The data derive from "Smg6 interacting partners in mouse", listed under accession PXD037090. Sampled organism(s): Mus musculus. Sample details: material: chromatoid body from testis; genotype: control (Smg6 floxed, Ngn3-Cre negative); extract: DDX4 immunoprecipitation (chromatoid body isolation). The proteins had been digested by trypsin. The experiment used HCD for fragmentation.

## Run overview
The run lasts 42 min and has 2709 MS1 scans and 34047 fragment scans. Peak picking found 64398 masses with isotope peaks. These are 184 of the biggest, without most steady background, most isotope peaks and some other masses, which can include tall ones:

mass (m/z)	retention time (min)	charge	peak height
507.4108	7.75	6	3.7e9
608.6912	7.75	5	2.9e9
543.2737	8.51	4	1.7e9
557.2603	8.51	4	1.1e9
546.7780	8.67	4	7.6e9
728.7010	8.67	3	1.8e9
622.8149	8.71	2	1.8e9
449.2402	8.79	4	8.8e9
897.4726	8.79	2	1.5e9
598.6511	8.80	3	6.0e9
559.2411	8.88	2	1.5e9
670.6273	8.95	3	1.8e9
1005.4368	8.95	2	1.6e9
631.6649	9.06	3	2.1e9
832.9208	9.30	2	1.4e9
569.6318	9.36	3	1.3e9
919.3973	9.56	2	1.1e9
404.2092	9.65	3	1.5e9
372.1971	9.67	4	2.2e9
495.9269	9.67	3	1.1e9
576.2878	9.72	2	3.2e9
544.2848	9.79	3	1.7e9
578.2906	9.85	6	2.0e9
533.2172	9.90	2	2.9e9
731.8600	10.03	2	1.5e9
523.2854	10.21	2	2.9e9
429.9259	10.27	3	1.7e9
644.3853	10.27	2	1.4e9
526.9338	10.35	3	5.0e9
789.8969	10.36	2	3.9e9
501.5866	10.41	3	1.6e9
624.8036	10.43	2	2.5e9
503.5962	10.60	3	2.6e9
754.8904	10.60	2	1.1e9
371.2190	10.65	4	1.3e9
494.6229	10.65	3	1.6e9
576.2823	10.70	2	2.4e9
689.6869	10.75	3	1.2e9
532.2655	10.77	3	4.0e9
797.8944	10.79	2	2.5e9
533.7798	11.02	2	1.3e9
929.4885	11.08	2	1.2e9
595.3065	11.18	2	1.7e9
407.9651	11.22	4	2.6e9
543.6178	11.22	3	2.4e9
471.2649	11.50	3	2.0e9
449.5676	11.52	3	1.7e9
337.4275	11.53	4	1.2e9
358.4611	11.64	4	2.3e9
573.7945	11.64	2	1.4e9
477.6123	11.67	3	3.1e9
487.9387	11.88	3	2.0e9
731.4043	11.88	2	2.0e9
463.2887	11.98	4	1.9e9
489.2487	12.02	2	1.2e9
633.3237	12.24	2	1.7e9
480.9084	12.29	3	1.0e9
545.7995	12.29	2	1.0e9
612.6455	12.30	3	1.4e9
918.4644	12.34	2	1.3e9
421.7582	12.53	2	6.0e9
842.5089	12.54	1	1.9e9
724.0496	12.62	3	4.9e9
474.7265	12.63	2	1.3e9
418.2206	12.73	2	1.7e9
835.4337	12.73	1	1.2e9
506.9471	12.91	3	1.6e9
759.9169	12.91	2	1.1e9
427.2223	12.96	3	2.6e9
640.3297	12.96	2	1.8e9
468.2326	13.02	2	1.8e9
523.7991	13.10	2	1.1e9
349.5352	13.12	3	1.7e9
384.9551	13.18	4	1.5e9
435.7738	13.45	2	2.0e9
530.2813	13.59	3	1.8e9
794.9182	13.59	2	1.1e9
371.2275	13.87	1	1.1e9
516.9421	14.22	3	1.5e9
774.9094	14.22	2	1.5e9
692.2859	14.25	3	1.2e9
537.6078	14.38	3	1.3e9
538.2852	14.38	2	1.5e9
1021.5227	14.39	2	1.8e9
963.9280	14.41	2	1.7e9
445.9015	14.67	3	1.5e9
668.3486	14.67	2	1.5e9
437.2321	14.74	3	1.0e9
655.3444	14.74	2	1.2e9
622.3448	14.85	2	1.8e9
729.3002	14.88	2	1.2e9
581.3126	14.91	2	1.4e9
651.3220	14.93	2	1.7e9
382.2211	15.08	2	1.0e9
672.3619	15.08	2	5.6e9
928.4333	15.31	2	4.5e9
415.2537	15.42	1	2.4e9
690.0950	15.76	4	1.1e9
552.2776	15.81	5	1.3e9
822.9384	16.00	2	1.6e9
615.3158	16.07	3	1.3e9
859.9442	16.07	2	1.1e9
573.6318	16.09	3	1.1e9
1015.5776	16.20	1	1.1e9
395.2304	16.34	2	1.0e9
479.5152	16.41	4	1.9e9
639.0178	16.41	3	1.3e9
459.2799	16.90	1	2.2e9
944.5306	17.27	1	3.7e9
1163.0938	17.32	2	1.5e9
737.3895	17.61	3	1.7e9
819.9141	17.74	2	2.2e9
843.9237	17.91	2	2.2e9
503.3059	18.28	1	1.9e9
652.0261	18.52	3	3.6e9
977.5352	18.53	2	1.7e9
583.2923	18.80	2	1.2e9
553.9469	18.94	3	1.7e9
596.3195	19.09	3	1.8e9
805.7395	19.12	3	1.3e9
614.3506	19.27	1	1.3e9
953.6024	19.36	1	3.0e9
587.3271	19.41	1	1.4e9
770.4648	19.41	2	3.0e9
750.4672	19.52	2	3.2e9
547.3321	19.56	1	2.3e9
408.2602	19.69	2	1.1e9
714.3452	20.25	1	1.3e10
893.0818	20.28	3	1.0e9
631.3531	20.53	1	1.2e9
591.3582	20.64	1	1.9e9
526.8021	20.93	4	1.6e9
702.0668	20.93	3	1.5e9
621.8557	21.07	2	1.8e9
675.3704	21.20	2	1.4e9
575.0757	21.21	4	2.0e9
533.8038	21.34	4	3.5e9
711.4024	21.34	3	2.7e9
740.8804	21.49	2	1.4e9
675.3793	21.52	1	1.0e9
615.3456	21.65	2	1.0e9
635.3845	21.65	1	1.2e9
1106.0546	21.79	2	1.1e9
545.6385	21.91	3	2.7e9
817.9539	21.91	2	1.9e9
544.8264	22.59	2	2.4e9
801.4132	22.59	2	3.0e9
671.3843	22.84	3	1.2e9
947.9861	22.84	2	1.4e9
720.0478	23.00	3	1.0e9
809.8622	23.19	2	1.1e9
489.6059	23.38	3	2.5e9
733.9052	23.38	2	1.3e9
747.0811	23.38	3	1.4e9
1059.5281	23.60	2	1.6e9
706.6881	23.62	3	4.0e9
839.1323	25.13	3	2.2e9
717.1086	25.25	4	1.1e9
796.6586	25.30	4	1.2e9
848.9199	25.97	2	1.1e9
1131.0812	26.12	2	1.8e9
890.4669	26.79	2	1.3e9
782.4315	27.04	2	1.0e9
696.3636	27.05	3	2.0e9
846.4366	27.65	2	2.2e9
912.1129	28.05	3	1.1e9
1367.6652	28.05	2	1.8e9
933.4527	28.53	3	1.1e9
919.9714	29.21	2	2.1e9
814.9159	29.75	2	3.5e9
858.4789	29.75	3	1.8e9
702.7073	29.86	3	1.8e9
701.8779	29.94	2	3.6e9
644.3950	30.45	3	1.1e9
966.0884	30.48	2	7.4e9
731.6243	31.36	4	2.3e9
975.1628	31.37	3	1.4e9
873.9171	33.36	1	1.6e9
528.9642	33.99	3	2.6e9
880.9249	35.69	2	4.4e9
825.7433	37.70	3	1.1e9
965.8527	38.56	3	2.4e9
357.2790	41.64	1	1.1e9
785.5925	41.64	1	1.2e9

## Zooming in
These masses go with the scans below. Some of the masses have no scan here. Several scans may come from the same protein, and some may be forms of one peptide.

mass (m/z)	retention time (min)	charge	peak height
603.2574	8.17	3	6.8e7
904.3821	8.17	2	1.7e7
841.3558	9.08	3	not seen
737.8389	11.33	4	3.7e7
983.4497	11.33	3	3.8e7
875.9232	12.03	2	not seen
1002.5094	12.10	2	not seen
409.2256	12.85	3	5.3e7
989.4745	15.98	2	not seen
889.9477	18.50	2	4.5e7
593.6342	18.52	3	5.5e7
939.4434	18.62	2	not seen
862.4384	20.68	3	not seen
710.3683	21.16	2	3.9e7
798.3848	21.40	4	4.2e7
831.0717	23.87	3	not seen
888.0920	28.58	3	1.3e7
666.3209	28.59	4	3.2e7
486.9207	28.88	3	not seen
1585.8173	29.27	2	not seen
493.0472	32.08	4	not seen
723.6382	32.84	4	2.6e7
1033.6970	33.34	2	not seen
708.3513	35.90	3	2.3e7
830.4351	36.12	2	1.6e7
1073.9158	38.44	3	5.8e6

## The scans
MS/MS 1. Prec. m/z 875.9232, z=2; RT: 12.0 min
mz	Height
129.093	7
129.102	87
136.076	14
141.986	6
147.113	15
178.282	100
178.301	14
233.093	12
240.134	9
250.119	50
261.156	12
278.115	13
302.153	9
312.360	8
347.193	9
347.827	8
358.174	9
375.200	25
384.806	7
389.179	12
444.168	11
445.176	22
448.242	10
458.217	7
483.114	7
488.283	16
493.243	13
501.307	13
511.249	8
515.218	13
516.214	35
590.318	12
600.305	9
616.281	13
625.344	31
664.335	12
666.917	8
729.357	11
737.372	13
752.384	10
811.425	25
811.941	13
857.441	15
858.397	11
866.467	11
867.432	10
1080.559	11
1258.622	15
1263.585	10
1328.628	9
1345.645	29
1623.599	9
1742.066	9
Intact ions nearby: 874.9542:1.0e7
Peak annotations:
y1-H2O	129.10
Imm-Y	136.08
y1	147.11
a2	250.12
y2	261.16
b2	278.12
y3-NH3	358.17
y3	375.20
b3-NH3	389.18
y4	488.28
b4	493.24
y5	625.34
y12++	737.37
y10	1258.62
y11-NH3	1328.63
y11	1345.65
Hits:
1. NYKSEEEFVHINNK | near certain

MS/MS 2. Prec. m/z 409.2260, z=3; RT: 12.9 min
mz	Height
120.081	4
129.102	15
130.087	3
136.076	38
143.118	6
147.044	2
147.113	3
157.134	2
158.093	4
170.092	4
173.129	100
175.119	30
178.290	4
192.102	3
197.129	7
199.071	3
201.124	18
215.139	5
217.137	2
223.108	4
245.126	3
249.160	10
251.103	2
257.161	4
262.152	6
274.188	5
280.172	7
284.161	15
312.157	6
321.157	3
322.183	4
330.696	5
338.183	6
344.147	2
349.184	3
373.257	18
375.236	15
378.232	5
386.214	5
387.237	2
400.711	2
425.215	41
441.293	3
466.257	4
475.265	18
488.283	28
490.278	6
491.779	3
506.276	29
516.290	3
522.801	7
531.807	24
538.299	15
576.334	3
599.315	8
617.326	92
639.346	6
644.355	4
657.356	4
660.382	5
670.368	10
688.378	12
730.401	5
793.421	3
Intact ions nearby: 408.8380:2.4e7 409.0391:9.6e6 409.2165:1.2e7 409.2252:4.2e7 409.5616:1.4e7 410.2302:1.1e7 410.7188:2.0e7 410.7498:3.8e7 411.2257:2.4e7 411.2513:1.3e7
Peak annotations:
Imm-Y	136.08
y1-NH3	158.09
y1	175.12
a2	249.16
y2-NH3	321.16
y2	338.18
y3	425.22
y8-H2O++	466.26
y8++	475.27
b4	490.28
y9-H2O++	522.80
y9++	531.81
y4	538.30
y5	639.35
a6	660.38
b6-H2O	670.37
b6	688.38
y7	793.42
Hits:
1. YIRGPTLSYR | near certain

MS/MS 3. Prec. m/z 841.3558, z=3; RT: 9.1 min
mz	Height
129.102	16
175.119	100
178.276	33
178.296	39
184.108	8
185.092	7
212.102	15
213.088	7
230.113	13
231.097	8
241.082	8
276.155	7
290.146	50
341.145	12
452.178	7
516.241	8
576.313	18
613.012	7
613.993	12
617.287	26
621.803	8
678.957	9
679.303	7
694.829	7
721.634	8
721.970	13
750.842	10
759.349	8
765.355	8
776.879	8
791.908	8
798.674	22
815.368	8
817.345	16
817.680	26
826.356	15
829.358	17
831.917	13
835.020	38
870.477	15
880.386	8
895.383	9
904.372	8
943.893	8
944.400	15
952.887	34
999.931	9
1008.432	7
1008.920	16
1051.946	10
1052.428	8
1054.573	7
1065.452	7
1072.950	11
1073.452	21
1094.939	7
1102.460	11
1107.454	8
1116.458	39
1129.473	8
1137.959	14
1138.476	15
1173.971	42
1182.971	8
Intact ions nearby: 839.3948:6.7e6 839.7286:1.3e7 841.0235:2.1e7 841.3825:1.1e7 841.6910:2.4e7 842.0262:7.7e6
Peak annotations:
y1	175.12
b3-H2O	212.10
internal-TE-H2O	213.09
b3	230.11
internal-TE	231.10
y2	290.15
b4-H2O	341.15
y4	516.24
y5	617.29
y10-NH3++	621.80
y11++	694.83
y12-NH3++	750.84
y12++	759.35
y13-NH3++	815.37
y20+++	817.35
y20+++ isotope	817.68
p-H2O+++	835.02
b15++	895.38
b16-H2O++	943.89
y15-NH3++	944.40
b16++	952.89
y16-H2O++	1008.43
y16-NH3++	1008.92
b18++	1051.95
y17-H2O++	1072.95
y17-NH3++	1073.45
b19-H2O++	1107.45
b19++	1116.46
y18-NH3++	1137.96
b20++	1173.97
Hits:
1. AGTEEEEEEEEQSRRDTPEDR with an M+1 precursor | very likely

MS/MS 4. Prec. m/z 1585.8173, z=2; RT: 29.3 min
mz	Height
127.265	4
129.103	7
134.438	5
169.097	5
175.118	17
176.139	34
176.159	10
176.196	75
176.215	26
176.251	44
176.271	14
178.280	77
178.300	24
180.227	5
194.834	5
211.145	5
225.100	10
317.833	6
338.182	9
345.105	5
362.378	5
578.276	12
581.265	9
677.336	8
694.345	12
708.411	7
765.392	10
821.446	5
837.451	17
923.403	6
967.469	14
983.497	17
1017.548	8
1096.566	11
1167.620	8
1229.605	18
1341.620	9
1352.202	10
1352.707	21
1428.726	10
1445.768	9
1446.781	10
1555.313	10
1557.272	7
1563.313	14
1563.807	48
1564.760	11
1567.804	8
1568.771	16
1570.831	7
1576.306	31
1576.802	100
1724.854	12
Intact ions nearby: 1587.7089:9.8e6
Peak annotations:
y1	175.12
b2	225.10
b3	338.18
b5	581.27
b6-NH3	677.34
b6	694.35
y5	708.41
b7	765.39
y6	837.45
b9	983.50
b10	1096.57
b11	1167.62
y24++	1352.20
y24++ isotope	1352.71
y12-NH3	1428.73
y12	1445.77
y12 isotope	1446.78
p-H2O++	1576.31
p-NH3++	1576.80
b16	1724.85
Hits:
1. SHIENIAAFLASQNEVPATPLEELTYRR with an M+1 precursor | very likely

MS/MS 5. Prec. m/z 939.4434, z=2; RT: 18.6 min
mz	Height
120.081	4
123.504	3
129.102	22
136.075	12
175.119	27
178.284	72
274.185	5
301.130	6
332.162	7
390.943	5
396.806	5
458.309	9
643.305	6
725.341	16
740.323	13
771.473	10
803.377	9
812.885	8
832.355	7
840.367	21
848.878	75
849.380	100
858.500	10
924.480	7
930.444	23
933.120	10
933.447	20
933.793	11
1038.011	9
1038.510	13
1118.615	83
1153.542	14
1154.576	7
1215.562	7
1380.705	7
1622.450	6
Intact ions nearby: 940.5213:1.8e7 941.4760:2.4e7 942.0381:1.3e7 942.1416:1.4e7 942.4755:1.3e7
Peak annotations:
Imm-Y	136.08
y1	175.12
y5	725.34
y6	840.37
p-H2O++	930.44
b9	1038.51
b10	1153.54
Hits:
1. EAENPREVLDQVC[+57.0215]YR | toss-up

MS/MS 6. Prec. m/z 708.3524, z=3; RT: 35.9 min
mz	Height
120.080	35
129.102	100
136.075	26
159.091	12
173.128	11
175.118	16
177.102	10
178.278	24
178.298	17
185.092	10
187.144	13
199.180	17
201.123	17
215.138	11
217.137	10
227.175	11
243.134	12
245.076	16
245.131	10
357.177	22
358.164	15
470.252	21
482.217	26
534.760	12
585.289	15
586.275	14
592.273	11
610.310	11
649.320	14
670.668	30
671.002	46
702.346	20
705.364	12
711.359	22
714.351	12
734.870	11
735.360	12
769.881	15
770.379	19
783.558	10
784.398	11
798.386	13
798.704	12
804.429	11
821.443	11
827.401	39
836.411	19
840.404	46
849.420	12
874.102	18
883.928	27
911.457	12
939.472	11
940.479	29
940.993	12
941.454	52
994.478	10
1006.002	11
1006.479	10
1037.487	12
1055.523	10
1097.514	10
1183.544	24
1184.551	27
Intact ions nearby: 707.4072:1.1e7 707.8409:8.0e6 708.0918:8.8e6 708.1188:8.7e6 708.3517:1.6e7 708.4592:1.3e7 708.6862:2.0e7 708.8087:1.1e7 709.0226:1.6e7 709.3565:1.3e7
Peak annotations:
Imm-F	120.08
y1	175.12
b3	357.18
b4	470.25
y3	482.22
y8++	534.76
b5	585.29
y9++	592.27
y4	610.31
y16+++	670.67
y16+++ isotope	671.00
p-H2O+++	702.35
y11++	705.36
y5	711.36
y12++	769.88
y12++ isotope	770.38
b7	827.40
y6	840.40
y14++	883.93
y7	939.47
y15++	941.45
b9	1055.52
y9	1183.54
b10	1184.55
Hits:
1. [+42.0106]-AKDLDELLDEVETKFC[+57.0215]R | near certain

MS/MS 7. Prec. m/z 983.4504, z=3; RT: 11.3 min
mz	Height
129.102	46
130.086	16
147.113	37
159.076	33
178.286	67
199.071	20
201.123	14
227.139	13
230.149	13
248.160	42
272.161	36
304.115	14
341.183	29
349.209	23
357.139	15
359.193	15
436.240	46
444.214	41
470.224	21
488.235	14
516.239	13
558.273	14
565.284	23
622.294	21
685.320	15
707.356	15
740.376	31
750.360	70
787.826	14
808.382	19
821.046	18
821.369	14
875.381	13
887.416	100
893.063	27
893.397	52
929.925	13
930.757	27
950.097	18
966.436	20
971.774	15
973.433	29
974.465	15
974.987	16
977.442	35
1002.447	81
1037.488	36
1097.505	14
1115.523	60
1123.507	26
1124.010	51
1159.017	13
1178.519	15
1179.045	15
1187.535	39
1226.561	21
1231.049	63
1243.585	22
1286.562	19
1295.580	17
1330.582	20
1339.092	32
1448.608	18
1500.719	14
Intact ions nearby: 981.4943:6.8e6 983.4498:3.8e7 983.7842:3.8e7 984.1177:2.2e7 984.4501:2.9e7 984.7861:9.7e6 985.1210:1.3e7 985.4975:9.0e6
Peak annotations:
y1-H2O	129.10
y1-NH3	130.09
y1	147.11
b2	159.08
internal-LS	201.12
y2-H2O	230.15
y2	248.16
b3	272.16
internal-SES	304.12
b4-H2O	341.18
y3	349.21
b4	359.19
y4	436.24
y8++	444.21
b5-H2O	470.22
b5	488.24
y10++	558.27
y5	565.28
y11++	622.29
b8-H2O	685.32
y13++	707.36
y7	750.36
b17-H2O++	787.83
y15++	808.38
b10	875.38
y8	887.42
y26+++	893.06
y26+++ isotope	893.40
y17++	929.93
y27+++	930.76
y18++	973.43
p-H2O+++	977.44
y9	1002.45
y19++	1037.49
y10-H2O	1097.51
y10	1115.52
y21++	1123.51
y21++ isotope	1124.01
y22++	1159.02
y23-H2O++	1178.52
y23-NH3++	1179.05
y23++	1187.54
y11-NH3	1226.56
y24++	1231.05
y11	1243.59
y25-H2O++	1286.56
y25++	1295.58
y26-NH3++	1330.58
y26++	1339.09
b15	1448.61
y14	1500.72
Hits:
1. TGLSESGAGDKSQDDSGLQLDHGQESTTK | near certain

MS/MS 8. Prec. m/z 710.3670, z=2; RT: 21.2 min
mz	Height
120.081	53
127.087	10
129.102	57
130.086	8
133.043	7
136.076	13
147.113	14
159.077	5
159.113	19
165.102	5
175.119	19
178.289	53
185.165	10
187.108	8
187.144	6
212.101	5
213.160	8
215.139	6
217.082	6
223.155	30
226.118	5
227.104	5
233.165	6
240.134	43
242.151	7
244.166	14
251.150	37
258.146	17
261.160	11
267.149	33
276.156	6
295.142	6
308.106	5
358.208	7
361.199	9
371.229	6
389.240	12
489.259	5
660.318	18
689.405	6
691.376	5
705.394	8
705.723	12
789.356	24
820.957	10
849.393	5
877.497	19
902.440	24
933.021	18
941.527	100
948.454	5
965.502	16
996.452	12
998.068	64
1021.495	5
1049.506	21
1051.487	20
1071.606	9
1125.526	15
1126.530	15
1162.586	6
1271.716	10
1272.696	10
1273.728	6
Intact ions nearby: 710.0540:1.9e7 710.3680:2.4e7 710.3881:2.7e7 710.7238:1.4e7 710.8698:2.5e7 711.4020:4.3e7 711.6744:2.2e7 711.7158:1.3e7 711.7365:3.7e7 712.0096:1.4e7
Peak annotations:
Imm-F	120.08
y1-H2O	129.10
y1-NH3	130.09
y1	147.11
b2	159.08
b3-H2O	240.13
y2	244.17
b3	258.15
y3	358.21
b4	371.23
y6	660.32
y7	789.36
y8	902.44
y9	1049.51
y10	1162.59
Hits:
1. ASVLFIEGNMNPK | near certain

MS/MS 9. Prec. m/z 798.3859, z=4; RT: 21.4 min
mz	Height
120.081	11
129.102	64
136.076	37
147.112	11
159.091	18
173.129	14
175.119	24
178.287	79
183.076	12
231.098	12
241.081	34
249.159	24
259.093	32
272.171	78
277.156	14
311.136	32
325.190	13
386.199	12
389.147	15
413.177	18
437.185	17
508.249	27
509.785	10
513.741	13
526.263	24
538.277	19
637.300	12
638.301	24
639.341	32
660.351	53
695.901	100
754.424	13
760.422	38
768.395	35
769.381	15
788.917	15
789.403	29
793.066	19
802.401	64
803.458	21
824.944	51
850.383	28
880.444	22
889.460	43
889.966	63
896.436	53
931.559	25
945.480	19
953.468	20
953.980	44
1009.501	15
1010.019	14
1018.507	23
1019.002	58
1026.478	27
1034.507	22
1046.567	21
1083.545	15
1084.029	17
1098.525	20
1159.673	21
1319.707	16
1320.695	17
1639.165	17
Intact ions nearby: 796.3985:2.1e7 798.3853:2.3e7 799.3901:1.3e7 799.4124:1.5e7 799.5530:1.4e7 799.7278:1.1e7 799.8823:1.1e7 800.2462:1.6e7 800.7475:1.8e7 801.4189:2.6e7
Peak annotations:
Imm-Y	136.08
y1	175.12
y2	272.17
b4	413.18
b5-H2O	508.25
b9++	513.74
b5	526.26
y4	538.28
b6	639.34
y11++	695.90
y12++	760.42
b7	768.40
y13++	824.94
y14++	889.46
y14++ isotope	889.97
y15-NH3++	945.48
y15++	953.98
y16-H2O++	1009.50
y16++	1018.51
b9	1026.48
Hits:
1. STHSLLEEEEEEEEEPPRILLYHEPR | near certain

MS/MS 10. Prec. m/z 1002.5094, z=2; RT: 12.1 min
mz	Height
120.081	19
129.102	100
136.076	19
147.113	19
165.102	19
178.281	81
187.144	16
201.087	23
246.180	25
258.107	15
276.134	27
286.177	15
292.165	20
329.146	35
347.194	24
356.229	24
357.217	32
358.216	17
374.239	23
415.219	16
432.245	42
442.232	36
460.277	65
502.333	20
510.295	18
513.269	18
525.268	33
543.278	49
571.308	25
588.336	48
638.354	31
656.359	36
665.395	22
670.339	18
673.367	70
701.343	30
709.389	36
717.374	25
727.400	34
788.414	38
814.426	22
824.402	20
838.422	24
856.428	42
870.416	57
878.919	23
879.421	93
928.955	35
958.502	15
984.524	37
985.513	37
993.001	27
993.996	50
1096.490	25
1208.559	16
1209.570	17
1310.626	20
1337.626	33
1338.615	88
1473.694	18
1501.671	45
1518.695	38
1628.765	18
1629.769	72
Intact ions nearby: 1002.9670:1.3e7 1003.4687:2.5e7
Peak annotations:
Imm-F	120.08
y1-H2O	129.10
Imm-Y	136.08
y1	147.11
y2	246.18
b2	276.13
y3-H2O	356.23
y3	374.24
y4	502.33
y5	665.40
b14++	878.92
b14++ isotope	879.42
b10	1208.56
b10 isotope	1209.57
b13	1628.77
b13 isotope	1629.77
Hits:
1. FQQAGYRDEIEYKQVK with an M+2 precursor | very likely

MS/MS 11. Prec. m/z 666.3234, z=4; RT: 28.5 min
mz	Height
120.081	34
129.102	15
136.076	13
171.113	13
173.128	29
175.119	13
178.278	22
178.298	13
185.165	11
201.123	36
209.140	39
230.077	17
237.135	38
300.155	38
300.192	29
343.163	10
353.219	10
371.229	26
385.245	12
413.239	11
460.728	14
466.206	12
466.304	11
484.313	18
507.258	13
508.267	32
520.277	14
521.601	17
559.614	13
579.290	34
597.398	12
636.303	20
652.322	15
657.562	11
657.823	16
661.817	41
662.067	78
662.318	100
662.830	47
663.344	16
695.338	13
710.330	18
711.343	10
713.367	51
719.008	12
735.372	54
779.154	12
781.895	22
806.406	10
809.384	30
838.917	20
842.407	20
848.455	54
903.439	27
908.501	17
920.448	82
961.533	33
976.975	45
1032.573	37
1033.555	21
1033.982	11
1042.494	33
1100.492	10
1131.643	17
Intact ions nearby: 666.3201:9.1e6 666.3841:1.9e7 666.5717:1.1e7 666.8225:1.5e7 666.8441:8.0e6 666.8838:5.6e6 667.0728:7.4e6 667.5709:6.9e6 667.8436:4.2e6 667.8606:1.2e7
Peak annotations:
Imm-F	120.08
internal-VA	171.11
y1	175.12
a2	209.14
internal-DN	230.08
b2	237.14
internal-DNI	343.16
b4	466.21
y3	508.27
y7++	520.28
y12+++	521.60
y13+++	559.61
b5	579.29
p-H2O++++	661.82
p-NH3++++	662.07
p-NH3++++ isotope	662.32
y16+++	695.34
b6	710.33
y11++	713.37
b18+++	719.01
y12++	781.90
y19+++	809.38
y13++	838.92
y20+++	842.41
y14++	903.44
y15++	976.98
y16-NH3++	1033.98
y16++	1042.49
b9	1100.49
Hits:
1. HVDNIMFENHTVADRFLDFWR | near certain
Likely interfering peptide: SLVALLVETQMK, charge 2, m/z 666.38; its peaks: b2 201.12, b3 300.19, b4 371.23, b5 484.31, y4 507.26, b6 597.40, y5 636.30, y6 735.37, y7 848.46, y8 961.53, y9 1032.57, y10 1131.64

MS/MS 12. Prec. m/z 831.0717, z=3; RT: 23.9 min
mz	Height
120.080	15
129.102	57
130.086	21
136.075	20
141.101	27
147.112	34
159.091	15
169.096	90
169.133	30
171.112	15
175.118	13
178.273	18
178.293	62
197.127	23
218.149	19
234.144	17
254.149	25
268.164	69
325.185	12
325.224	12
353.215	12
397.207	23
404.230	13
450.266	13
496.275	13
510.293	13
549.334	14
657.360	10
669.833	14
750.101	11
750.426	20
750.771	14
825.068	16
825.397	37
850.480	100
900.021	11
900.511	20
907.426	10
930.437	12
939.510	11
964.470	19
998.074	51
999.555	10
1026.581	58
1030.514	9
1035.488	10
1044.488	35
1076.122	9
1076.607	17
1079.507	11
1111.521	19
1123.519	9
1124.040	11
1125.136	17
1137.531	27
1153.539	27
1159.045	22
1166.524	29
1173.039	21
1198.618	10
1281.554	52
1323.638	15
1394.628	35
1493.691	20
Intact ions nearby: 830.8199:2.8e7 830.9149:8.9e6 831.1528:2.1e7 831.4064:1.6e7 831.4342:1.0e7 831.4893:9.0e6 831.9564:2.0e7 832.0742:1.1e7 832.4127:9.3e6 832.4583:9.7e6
Peak annotations:
y1-H2O	129.10
y1-NH3	130.09
Imm-Y	136.08
y1	147.11
Imm-W	159.09
y2	218.15
y3	404.23
y10++	669.83
p-H2O+++	825.07
p-NH3+++	825.40
b8-H2O	907.43
b15++	930.44
b17-H2O++	1035.49
b17++	1044.49
y8	1111.52
b18++	1137.53
b10	1153.54
b19++	1173.04
Hits:
1. EAENPREVLDQVC[+57.0215]YRVEWAK | very likely

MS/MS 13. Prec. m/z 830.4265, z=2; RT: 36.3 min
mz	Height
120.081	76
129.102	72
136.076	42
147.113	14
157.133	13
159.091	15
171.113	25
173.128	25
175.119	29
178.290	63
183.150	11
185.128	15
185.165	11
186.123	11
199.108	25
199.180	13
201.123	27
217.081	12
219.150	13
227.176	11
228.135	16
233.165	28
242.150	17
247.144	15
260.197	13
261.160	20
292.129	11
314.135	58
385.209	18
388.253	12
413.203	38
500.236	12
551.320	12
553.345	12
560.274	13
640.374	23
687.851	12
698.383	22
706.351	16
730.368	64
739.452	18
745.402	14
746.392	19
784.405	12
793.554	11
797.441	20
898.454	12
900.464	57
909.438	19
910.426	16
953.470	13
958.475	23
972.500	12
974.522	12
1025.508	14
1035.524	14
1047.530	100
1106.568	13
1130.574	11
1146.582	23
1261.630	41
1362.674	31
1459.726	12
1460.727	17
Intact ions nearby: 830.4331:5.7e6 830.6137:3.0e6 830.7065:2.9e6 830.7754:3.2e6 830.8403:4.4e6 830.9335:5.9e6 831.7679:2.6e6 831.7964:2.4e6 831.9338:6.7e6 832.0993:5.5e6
Peak annotations:
Imm-F	120.08
y1-H2O	129.10
Imm-Y	136.08
y1	147.11
a2	173.13
b2	201.12
y2	260.20
internal-PTD	314.14
y3	388.25
internal-PTDV	413.20
y4	551.32
internal-PTDVF	560.27
y5	698.38
y12++	730.37
y7	900.46
y8	1047.53
y10	1261.63
y11	1362.67
y12	1459.73
y12 isotope	1460.73
Hits:
1. LSPTDVFCVFYQLK | near certain

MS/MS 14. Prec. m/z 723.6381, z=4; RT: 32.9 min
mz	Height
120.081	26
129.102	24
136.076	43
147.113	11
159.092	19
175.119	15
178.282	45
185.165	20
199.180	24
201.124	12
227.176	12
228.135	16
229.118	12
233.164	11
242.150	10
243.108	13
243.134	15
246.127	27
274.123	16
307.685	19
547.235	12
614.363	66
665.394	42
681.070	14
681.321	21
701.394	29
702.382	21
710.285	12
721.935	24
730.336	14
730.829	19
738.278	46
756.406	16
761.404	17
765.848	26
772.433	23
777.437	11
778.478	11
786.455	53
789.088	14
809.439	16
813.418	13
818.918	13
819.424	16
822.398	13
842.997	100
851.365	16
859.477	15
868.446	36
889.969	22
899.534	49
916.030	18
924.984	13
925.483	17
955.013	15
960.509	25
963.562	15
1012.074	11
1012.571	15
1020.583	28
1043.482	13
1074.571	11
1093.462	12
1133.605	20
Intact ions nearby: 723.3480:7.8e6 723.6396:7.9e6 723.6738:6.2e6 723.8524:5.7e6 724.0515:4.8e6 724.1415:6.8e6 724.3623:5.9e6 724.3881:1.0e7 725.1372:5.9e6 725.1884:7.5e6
Peak annotations:
y1-H2O	129.10
Imm-Y	136.08
y1	147.11
a2	246.13
b2	274.12
y11++	665.39
a6	710.29
y12++	721.94
b6	738.28
y13++	786.46
y14++	843.00
b7	851.37
y15++	899.53
y16++	963.56
y17-NH3++	1012.07
y17-NH3++ isotope	1012.57
y17++	1020.58
b9	1093.46
Hits:
1. C[+57.0215]IEDGYINQLLEIIQDEKNKTIIK with an M+1 precursor | very likely

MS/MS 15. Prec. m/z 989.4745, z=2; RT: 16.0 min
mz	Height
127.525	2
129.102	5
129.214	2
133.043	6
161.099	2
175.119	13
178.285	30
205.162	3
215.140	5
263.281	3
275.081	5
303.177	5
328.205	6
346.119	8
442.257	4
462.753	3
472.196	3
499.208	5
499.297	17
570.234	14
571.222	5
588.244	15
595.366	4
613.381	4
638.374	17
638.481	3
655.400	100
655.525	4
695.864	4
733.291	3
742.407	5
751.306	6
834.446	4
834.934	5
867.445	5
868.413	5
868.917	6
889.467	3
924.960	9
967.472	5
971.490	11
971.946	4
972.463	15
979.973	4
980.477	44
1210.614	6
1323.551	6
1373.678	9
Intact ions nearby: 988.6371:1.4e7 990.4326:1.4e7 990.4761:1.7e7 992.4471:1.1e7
Peak annotations:
Imm-C(cam)	133.04
y1	175.12
a2	215.14
internal-C[+57.0215]N	275.08
y2	303.18
internal-C[+57.0215]NA	346.12
y3-NH3	442.26
b5-H2O	570.23
b5-NH3	571.22
b5	588.24
y5-NH3	638.37
y5	655.40
y11++	695.86
b6-H2O	733.29
b6	751.31
y7-NH3	867.45
y14++	868.41
y14++ isotope	868.92
y15++	924.96
p-H2O++	980.48
y10-NH3	1210.61
b11	1323.55
y11-NH3	1373.68
Hits:
1. EIC[+57.0215]NAYTELNDPVRQR | very likely

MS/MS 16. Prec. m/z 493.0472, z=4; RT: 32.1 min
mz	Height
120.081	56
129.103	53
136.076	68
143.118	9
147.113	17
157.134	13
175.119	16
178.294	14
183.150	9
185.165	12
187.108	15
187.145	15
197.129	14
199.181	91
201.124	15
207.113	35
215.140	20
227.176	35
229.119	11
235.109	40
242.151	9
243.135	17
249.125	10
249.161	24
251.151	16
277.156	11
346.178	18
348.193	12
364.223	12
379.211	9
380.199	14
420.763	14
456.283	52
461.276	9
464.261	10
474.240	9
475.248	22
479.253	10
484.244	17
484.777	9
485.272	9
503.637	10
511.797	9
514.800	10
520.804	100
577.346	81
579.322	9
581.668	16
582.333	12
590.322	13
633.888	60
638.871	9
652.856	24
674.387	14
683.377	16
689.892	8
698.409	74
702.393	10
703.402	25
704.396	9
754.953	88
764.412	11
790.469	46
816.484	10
Peak annotations:
Imm-Y	136.08
y1	175.12
a2	199.18
internal-YA-CO	207.11
internal-LE-CO	215.14
b2	227.18
internal-YA	235.11
internal-ALG	242.15
internal-LE	243.14
internal-LY-CO	249.16
internal-LY	277.16
internal-LYA	348.19
y6++	364.22
y7++	420.76
y8++	456.28
b4	461.28
y13+++	503.64
y9-H2O++	511.80
y9++	520.80
y10++	577.35
y15+++	581.67
y11++	633.89
y12-NH3++	689.89
y12++	698.41
b6	703.40
y13++	754.95
y14++	790.47
b7	816.48
Hits:
1. LLYALEIIEALGKPNRR | near certain

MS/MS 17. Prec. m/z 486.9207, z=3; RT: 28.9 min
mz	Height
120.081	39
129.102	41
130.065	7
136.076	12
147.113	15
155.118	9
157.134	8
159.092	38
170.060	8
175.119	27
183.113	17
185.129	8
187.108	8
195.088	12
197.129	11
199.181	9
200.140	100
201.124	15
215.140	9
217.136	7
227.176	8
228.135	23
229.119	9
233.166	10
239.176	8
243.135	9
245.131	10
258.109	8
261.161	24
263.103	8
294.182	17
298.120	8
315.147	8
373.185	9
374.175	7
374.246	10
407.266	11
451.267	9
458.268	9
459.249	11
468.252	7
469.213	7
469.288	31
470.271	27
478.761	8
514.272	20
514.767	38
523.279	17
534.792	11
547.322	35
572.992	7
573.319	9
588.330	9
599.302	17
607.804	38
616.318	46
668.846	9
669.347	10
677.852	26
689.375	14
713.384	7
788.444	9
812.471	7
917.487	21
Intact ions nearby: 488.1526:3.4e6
Peak annotations:
Imm-Y	136.08
Imm-W	159.09
y1	175.12
internal-VT-H2O	183.11
a2	200.14
internal-VT	201.12
b2	228.14
internal-EV	229.12
internal-QE	258.11
internal-WQ	315.15
y3	451.27
y7++	459.25
y8-H2O++	514.27
y8-NH3++	514.77
y8++	523.28
y4	588.33
y9-NH3++	607.80
y9++	616.32
y5	689.38
y6	788.44
y7	917.49
Hits:
1. NLWQEVTHYLR | near certain

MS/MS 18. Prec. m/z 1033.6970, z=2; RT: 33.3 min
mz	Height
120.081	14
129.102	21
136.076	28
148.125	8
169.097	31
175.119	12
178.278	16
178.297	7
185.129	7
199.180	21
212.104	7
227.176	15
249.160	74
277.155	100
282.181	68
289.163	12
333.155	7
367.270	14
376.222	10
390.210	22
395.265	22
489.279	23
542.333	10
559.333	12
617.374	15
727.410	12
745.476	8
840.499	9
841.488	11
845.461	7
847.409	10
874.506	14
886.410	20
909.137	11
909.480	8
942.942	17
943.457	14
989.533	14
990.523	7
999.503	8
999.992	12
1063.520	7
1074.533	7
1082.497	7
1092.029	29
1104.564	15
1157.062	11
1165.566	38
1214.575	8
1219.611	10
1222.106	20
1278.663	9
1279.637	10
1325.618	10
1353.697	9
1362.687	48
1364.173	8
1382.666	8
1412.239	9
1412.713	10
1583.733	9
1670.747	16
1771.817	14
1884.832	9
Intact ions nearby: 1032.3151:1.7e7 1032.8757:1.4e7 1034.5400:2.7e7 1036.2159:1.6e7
Peak annotations: -
Hits: none found
Some peaks fit a peptide that may have been co-isolated: IYVPALIFGQLLTSSNYDDDEKKVTGGR, charge 3, m/z 1033.87; its peaks: y1 175.12, b2 277.16, y3 289.16, b3 376.22, y4 390.21, y5 489.28, y6 617.37, y8 874.51, y9 989.53, y10 1104.56, y14 1583.73, y16 1771.82

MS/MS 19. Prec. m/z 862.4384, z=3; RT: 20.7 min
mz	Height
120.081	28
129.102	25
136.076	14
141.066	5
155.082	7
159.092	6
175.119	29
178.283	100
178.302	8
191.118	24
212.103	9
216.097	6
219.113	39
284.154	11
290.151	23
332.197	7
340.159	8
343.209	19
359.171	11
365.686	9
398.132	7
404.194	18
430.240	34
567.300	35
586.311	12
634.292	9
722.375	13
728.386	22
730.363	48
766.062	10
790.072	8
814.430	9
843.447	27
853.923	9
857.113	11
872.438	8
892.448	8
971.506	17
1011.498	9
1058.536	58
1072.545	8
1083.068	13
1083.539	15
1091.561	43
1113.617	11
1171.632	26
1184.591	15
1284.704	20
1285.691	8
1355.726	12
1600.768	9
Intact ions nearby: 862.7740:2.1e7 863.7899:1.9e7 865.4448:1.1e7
Peak annotations:
Imm-F	120.08
Imm-Y	136.08
y1	175.12
a2	191.12
internal-NP	212.10
internal-SQ	216.10
b2	219.11
y5++	284.15
b3	290.15
internal-PNQ	340.16
y3	343.21
y6++	365.69
b4	404.19
y4	430.24
y5	567.30
y10++	586.31
y6	730.36
y20+++	766.06
y7	843.45
y8	971.51
y9	1058.54
y19++	1091.56
y10	1171.63
y11	1284.70
Hits:
1. FAANPNQNKNMALLSQLYHSPAR | near certain

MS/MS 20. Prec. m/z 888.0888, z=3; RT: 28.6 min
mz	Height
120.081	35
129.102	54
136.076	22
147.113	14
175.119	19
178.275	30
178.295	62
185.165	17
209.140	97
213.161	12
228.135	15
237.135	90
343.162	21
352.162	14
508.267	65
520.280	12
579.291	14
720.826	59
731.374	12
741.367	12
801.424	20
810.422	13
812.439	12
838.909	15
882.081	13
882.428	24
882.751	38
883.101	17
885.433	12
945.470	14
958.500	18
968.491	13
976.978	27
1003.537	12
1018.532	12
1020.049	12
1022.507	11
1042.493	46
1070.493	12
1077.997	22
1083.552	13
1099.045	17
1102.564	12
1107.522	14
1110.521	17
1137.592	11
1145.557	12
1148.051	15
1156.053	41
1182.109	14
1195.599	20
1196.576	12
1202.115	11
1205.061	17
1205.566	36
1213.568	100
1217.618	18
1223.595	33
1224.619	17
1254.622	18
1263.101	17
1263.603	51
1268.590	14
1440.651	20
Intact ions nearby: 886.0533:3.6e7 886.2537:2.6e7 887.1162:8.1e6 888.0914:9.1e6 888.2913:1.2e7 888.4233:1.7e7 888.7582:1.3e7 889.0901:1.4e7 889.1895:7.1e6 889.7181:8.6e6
The same neutral mass as scan 11, at another charge and at about the same time. The peaks in common include scan 11's b2, b5, y1, y3, y7++, y13++, y15++ and y16++.
Peak annotations:
Imm-F	120.08
y1	175.12
a2	209.14
internal-NI	228.14
b2	237.14
internal-DNI	343.16
b3	352.16
y3	508.27
y7++	520.28
b5	579.29
y13++	838.91
p-H2O+++	882.08
p-NH3+++	882.43
y15++	976.98
y7-NH3	1022.51
y16++	1042.49
b18++	1078.00
y17++	1099.05
y18++	1156.05
y19-NH3++	1205.06
y19-NH3++ isotope	1205.57
y19++	1213.57
y20++	1263.10
y20++ isotope	1263.60
Hits:
1. HVDNIMFENHTVADRFLDFWR | near certain

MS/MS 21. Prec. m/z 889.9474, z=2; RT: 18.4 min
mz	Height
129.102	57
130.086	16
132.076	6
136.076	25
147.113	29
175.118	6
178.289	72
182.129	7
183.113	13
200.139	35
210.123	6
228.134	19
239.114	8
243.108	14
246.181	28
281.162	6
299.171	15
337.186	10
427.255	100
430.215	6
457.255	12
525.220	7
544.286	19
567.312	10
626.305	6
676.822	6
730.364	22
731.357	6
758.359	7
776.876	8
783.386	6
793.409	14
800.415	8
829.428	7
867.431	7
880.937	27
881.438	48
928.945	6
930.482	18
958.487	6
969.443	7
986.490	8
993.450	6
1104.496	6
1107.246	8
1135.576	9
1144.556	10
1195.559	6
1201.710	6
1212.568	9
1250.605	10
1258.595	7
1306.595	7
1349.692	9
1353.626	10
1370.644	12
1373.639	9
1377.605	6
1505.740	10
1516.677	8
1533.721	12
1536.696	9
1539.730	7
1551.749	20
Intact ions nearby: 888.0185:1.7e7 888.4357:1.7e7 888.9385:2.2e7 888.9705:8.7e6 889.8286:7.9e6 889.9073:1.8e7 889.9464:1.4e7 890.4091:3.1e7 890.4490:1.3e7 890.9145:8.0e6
Peak annotations:
y1-H2O	129.10
y1-NH3	130.09
Imm-Y	136.08
y1	147.11
a2	200.14
b2-H2O	210.12
b2	228.13
y2	246.18
b3-H2O	281.16
b3	299.17
b4	430.22
y5	567.31
b6-H2O	626.31
b12-H2O++	676.82
b13-H2O++	758.36
b7-NH3	783.39
y7	793.41
b7	800.42
p-H2O++	880.94
p-NH3++	881.44
a8	958.49
b8-NH3	969.44
b8	986.49
y9	1135.58
b10-NH3	1195.56
b10	1212.57
y10	1250.61
y11	1349.69
b12-NH3	1353.63
b12	1370.64
b13-NH3	1516.68
b13	1533.72
y13	1551.75
Hits:
1. QVAMVDRWPETGYVK | near certain
Likely interfering peptide: NQYDNDVTVWSPQGR, charge 2, m/z 889.91; its peaks: y1 175.12, b2 243.11, y4 457.26, y5 544.29, y6 730.36, y7 829.43, y8 930.48, y12 1373.64, y13 1536.70

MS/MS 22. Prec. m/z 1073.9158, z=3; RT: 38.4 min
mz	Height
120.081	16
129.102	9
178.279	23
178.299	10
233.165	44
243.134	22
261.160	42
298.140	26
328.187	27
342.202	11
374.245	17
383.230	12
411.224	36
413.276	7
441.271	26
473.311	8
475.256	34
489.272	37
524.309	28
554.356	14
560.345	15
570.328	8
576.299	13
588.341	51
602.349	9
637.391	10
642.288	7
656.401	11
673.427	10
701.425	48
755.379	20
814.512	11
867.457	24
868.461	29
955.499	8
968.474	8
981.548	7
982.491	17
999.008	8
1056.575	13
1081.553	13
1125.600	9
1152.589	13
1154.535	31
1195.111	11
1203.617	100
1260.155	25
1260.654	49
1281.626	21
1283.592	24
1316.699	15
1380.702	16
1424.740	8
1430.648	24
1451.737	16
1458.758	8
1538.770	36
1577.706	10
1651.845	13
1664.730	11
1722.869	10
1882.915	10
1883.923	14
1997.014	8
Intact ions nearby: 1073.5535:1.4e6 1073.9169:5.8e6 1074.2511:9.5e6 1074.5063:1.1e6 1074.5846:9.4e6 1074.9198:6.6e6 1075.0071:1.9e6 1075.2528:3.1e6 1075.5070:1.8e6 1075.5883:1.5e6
Peak annotations:
Imm-F	120.08
y1-H2O	129.10
a2	233.17
b2	261.16
internal-PEA	298.14
internal-LDV	328.19
internal-ILD	342.20
b3	374.25
internal-LPEA	411.22
internal-ILDV	441.27
y4	475.26
b4	489.27
internal-PEAII	524.31
a5	560.35
b5-H2O	570.33
y5	576.30
b5	588.34
a6	673.43
b6	701.43
b7	814.51
y7	867.46
y8	982.49
y9	1081.55
y10	1152.59
y22-NH3++	1195.11
y22++	1203.62
y23++	1260.16
y23++ isotope	1260.65
y11	1281.63
y24++	1316.70
y12	1380.70
y13	1451.74
y14	1538.77
y15	1651.85
y17	1882.92
y17 isotope	1883.92
Hits:
1. FILDVLLPEAIIC[+57.0215]AISAVEAVDYKTAEQK | near certain

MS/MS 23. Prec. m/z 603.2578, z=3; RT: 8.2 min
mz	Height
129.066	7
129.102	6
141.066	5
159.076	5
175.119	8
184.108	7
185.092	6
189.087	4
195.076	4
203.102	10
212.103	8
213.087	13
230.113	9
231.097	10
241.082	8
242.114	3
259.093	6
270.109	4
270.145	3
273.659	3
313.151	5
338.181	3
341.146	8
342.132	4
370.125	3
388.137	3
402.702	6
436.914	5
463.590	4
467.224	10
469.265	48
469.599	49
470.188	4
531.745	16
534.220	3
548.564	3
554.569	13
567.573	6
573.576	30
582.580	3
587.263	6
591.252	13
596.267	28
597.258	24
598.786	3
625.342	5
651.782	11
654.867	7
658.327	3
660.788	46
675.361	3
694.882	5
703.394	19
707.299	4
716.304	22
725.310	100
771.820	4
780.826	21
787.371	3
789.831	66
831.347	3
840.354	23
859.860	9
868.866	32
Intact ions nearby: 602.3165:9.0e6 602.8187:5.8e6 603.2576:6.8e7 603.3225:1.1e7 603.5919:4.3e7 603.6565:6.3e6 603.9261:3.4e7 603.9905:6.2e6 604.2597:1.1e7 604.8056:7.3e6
Peak annotations:
b2	129.07
internal-GT-H2O	141.07
internal-GT	159.08
y1	175.12
internal-TE-CO	203.10
b3-H2O	212.10
internal-TE-H2O	213.09
b3	230.11
internal-TE	231.10
internal-EE-H2O	241.08
internal-EE	259.09
y4++	273.66
y5++	338.18
b4-H2O	341.15
internal-EEE-H2O	370.13
internal-EEE	388.14
y6++	402.70
y7++	467.22
b5-H2O	470.19
y8++	531.75
y9-H2O++	587.26
y9++	596.27
p-H2O+++	597.26
y10-H2O++	651.78
y5-NH3	658.33
y10++	660.79
y5	675.36
y11-H2O++	716.30
y11++	725.31
y12-H2O++	780.83
y6-NH3	787.37
y12++	789.83
y13-H2O++	831.35
y13++	840.35
y14-H2O++	859.86
y14++	868.87
Hits:
1. AGTEEEEEEEEQSRR | near certain

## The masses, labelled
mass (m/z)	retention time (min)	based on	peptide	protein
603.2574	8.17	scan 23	AGTEEEEEEEEQSRR	Psmg1
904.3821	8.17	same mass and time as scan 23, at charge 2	AGTEEEEEEEEQSRR	Psmg1
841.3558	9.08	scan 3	AGTEEEEEEEEQSRRDTPEDR with an M+1 precursor	Psmg1
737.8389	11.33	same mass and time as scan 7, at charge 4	TGLSESGAGDKSQDDSGLQLDHGQESTTK	Pwwp3a
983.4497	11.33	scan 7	TGLSESGAGDKSQDDSGLQLDHGQESTTK	Pwwp3a
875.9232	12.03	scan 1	NYKSEEEFVHINNK	Kars1
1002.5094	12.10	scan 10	FQQAGYRDEIEYKQVK with an M+2 precursor	Meig1
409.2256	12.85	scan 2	YIRGPTLSYR	Pwwp3a
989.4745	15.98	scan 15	EIC[+57.0215]NAYTELNDPVRQR	Kars1
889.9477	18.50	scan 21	QVAMVDRWPETGYVK	Meig1
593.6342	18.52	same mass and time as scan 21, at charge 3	QVAMVDRWPETGYVK	Meig1
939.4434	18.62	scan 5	EAENPREVLDQVC[+57.0215]YR (uncertain)	Sf3a1, if the peptide is right
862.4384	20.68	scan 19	FAANPNQNKNMALLSQLYHSPAR	Elavl1
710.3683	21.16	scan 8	ASVLFIEGNMNPK	Pwwp3a
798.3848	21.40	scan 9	STHSLLEEEEEEEEEPPRILLYHEPR	Pwwp3a
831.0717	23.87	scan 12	EAENPREVLDQVC[+57.0215]YRVEWAK	Sf3a1
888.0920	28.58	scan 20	HVDNIMFENHTVADRFLDFWR	Nploc4
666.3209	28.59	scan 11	HVDNIMFENHTVADRFLDFWR	Nploc4
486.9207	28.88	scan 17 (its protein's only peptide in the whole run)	NLWQEVTHYLR	Osbpl10 (rests on one peptide)
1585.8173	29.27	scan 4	SHIENIAAFLASQNEVPATPLEELTYRR with an M+1 precursor	Pwwp3a
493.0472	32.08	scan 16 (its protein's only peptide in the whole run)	LLYALEIIEALGKPNRR	Usp34 (rests on one peptide)
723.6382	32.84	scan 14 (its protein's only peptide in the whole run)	C[+57.0215]IEDGYINQLLEIIQDEKNKTIIK with an M+1 precursor	Glmn (rests on one peptide)
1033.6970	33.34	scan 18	no label	-
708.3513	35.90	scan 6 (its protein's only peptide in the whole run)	[+42.0106]-AKDLDELLDEVETKFC[+57.0215]R	Cfap418 (rests on one peptide)
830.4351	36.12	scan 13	LSPTDVFCVFYQLK	Psmg1
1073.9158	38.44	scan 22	FILDVLLPEAIIC[+57.0215]AISAVEAVDYKTAEQK	Pwwp3a

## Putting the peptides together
- Scans 1 and 15: 2 peptides of Lysine--tRNA ligase (Kars1, Q99MN1). These scans cover residues 160-173 and 492-507 of its 595 residues.
- Scans 2, 4, 7, 8, 9 and 22: 6 peptides of PWWP domain-containing DNA repair factor 3A (Pwwp3a, Q6DID5). These scans cover residues 62-89, 182-210, 354-379, 411-423 and 626-664 of its 682 residues.
- Scans 3, 13 and 23: 3 peptides of Proteasome assembly chaperone 1 (Psmg1, Q9JK23). These scans cover residues 16-36 and 115-128 of its 289 residues.
- Scans 10 and 21: 2 peptides of Meiosis-expressed gene 1 protein (Meig1, Q61845). These scans cover residues 27-57 of its 88 residues.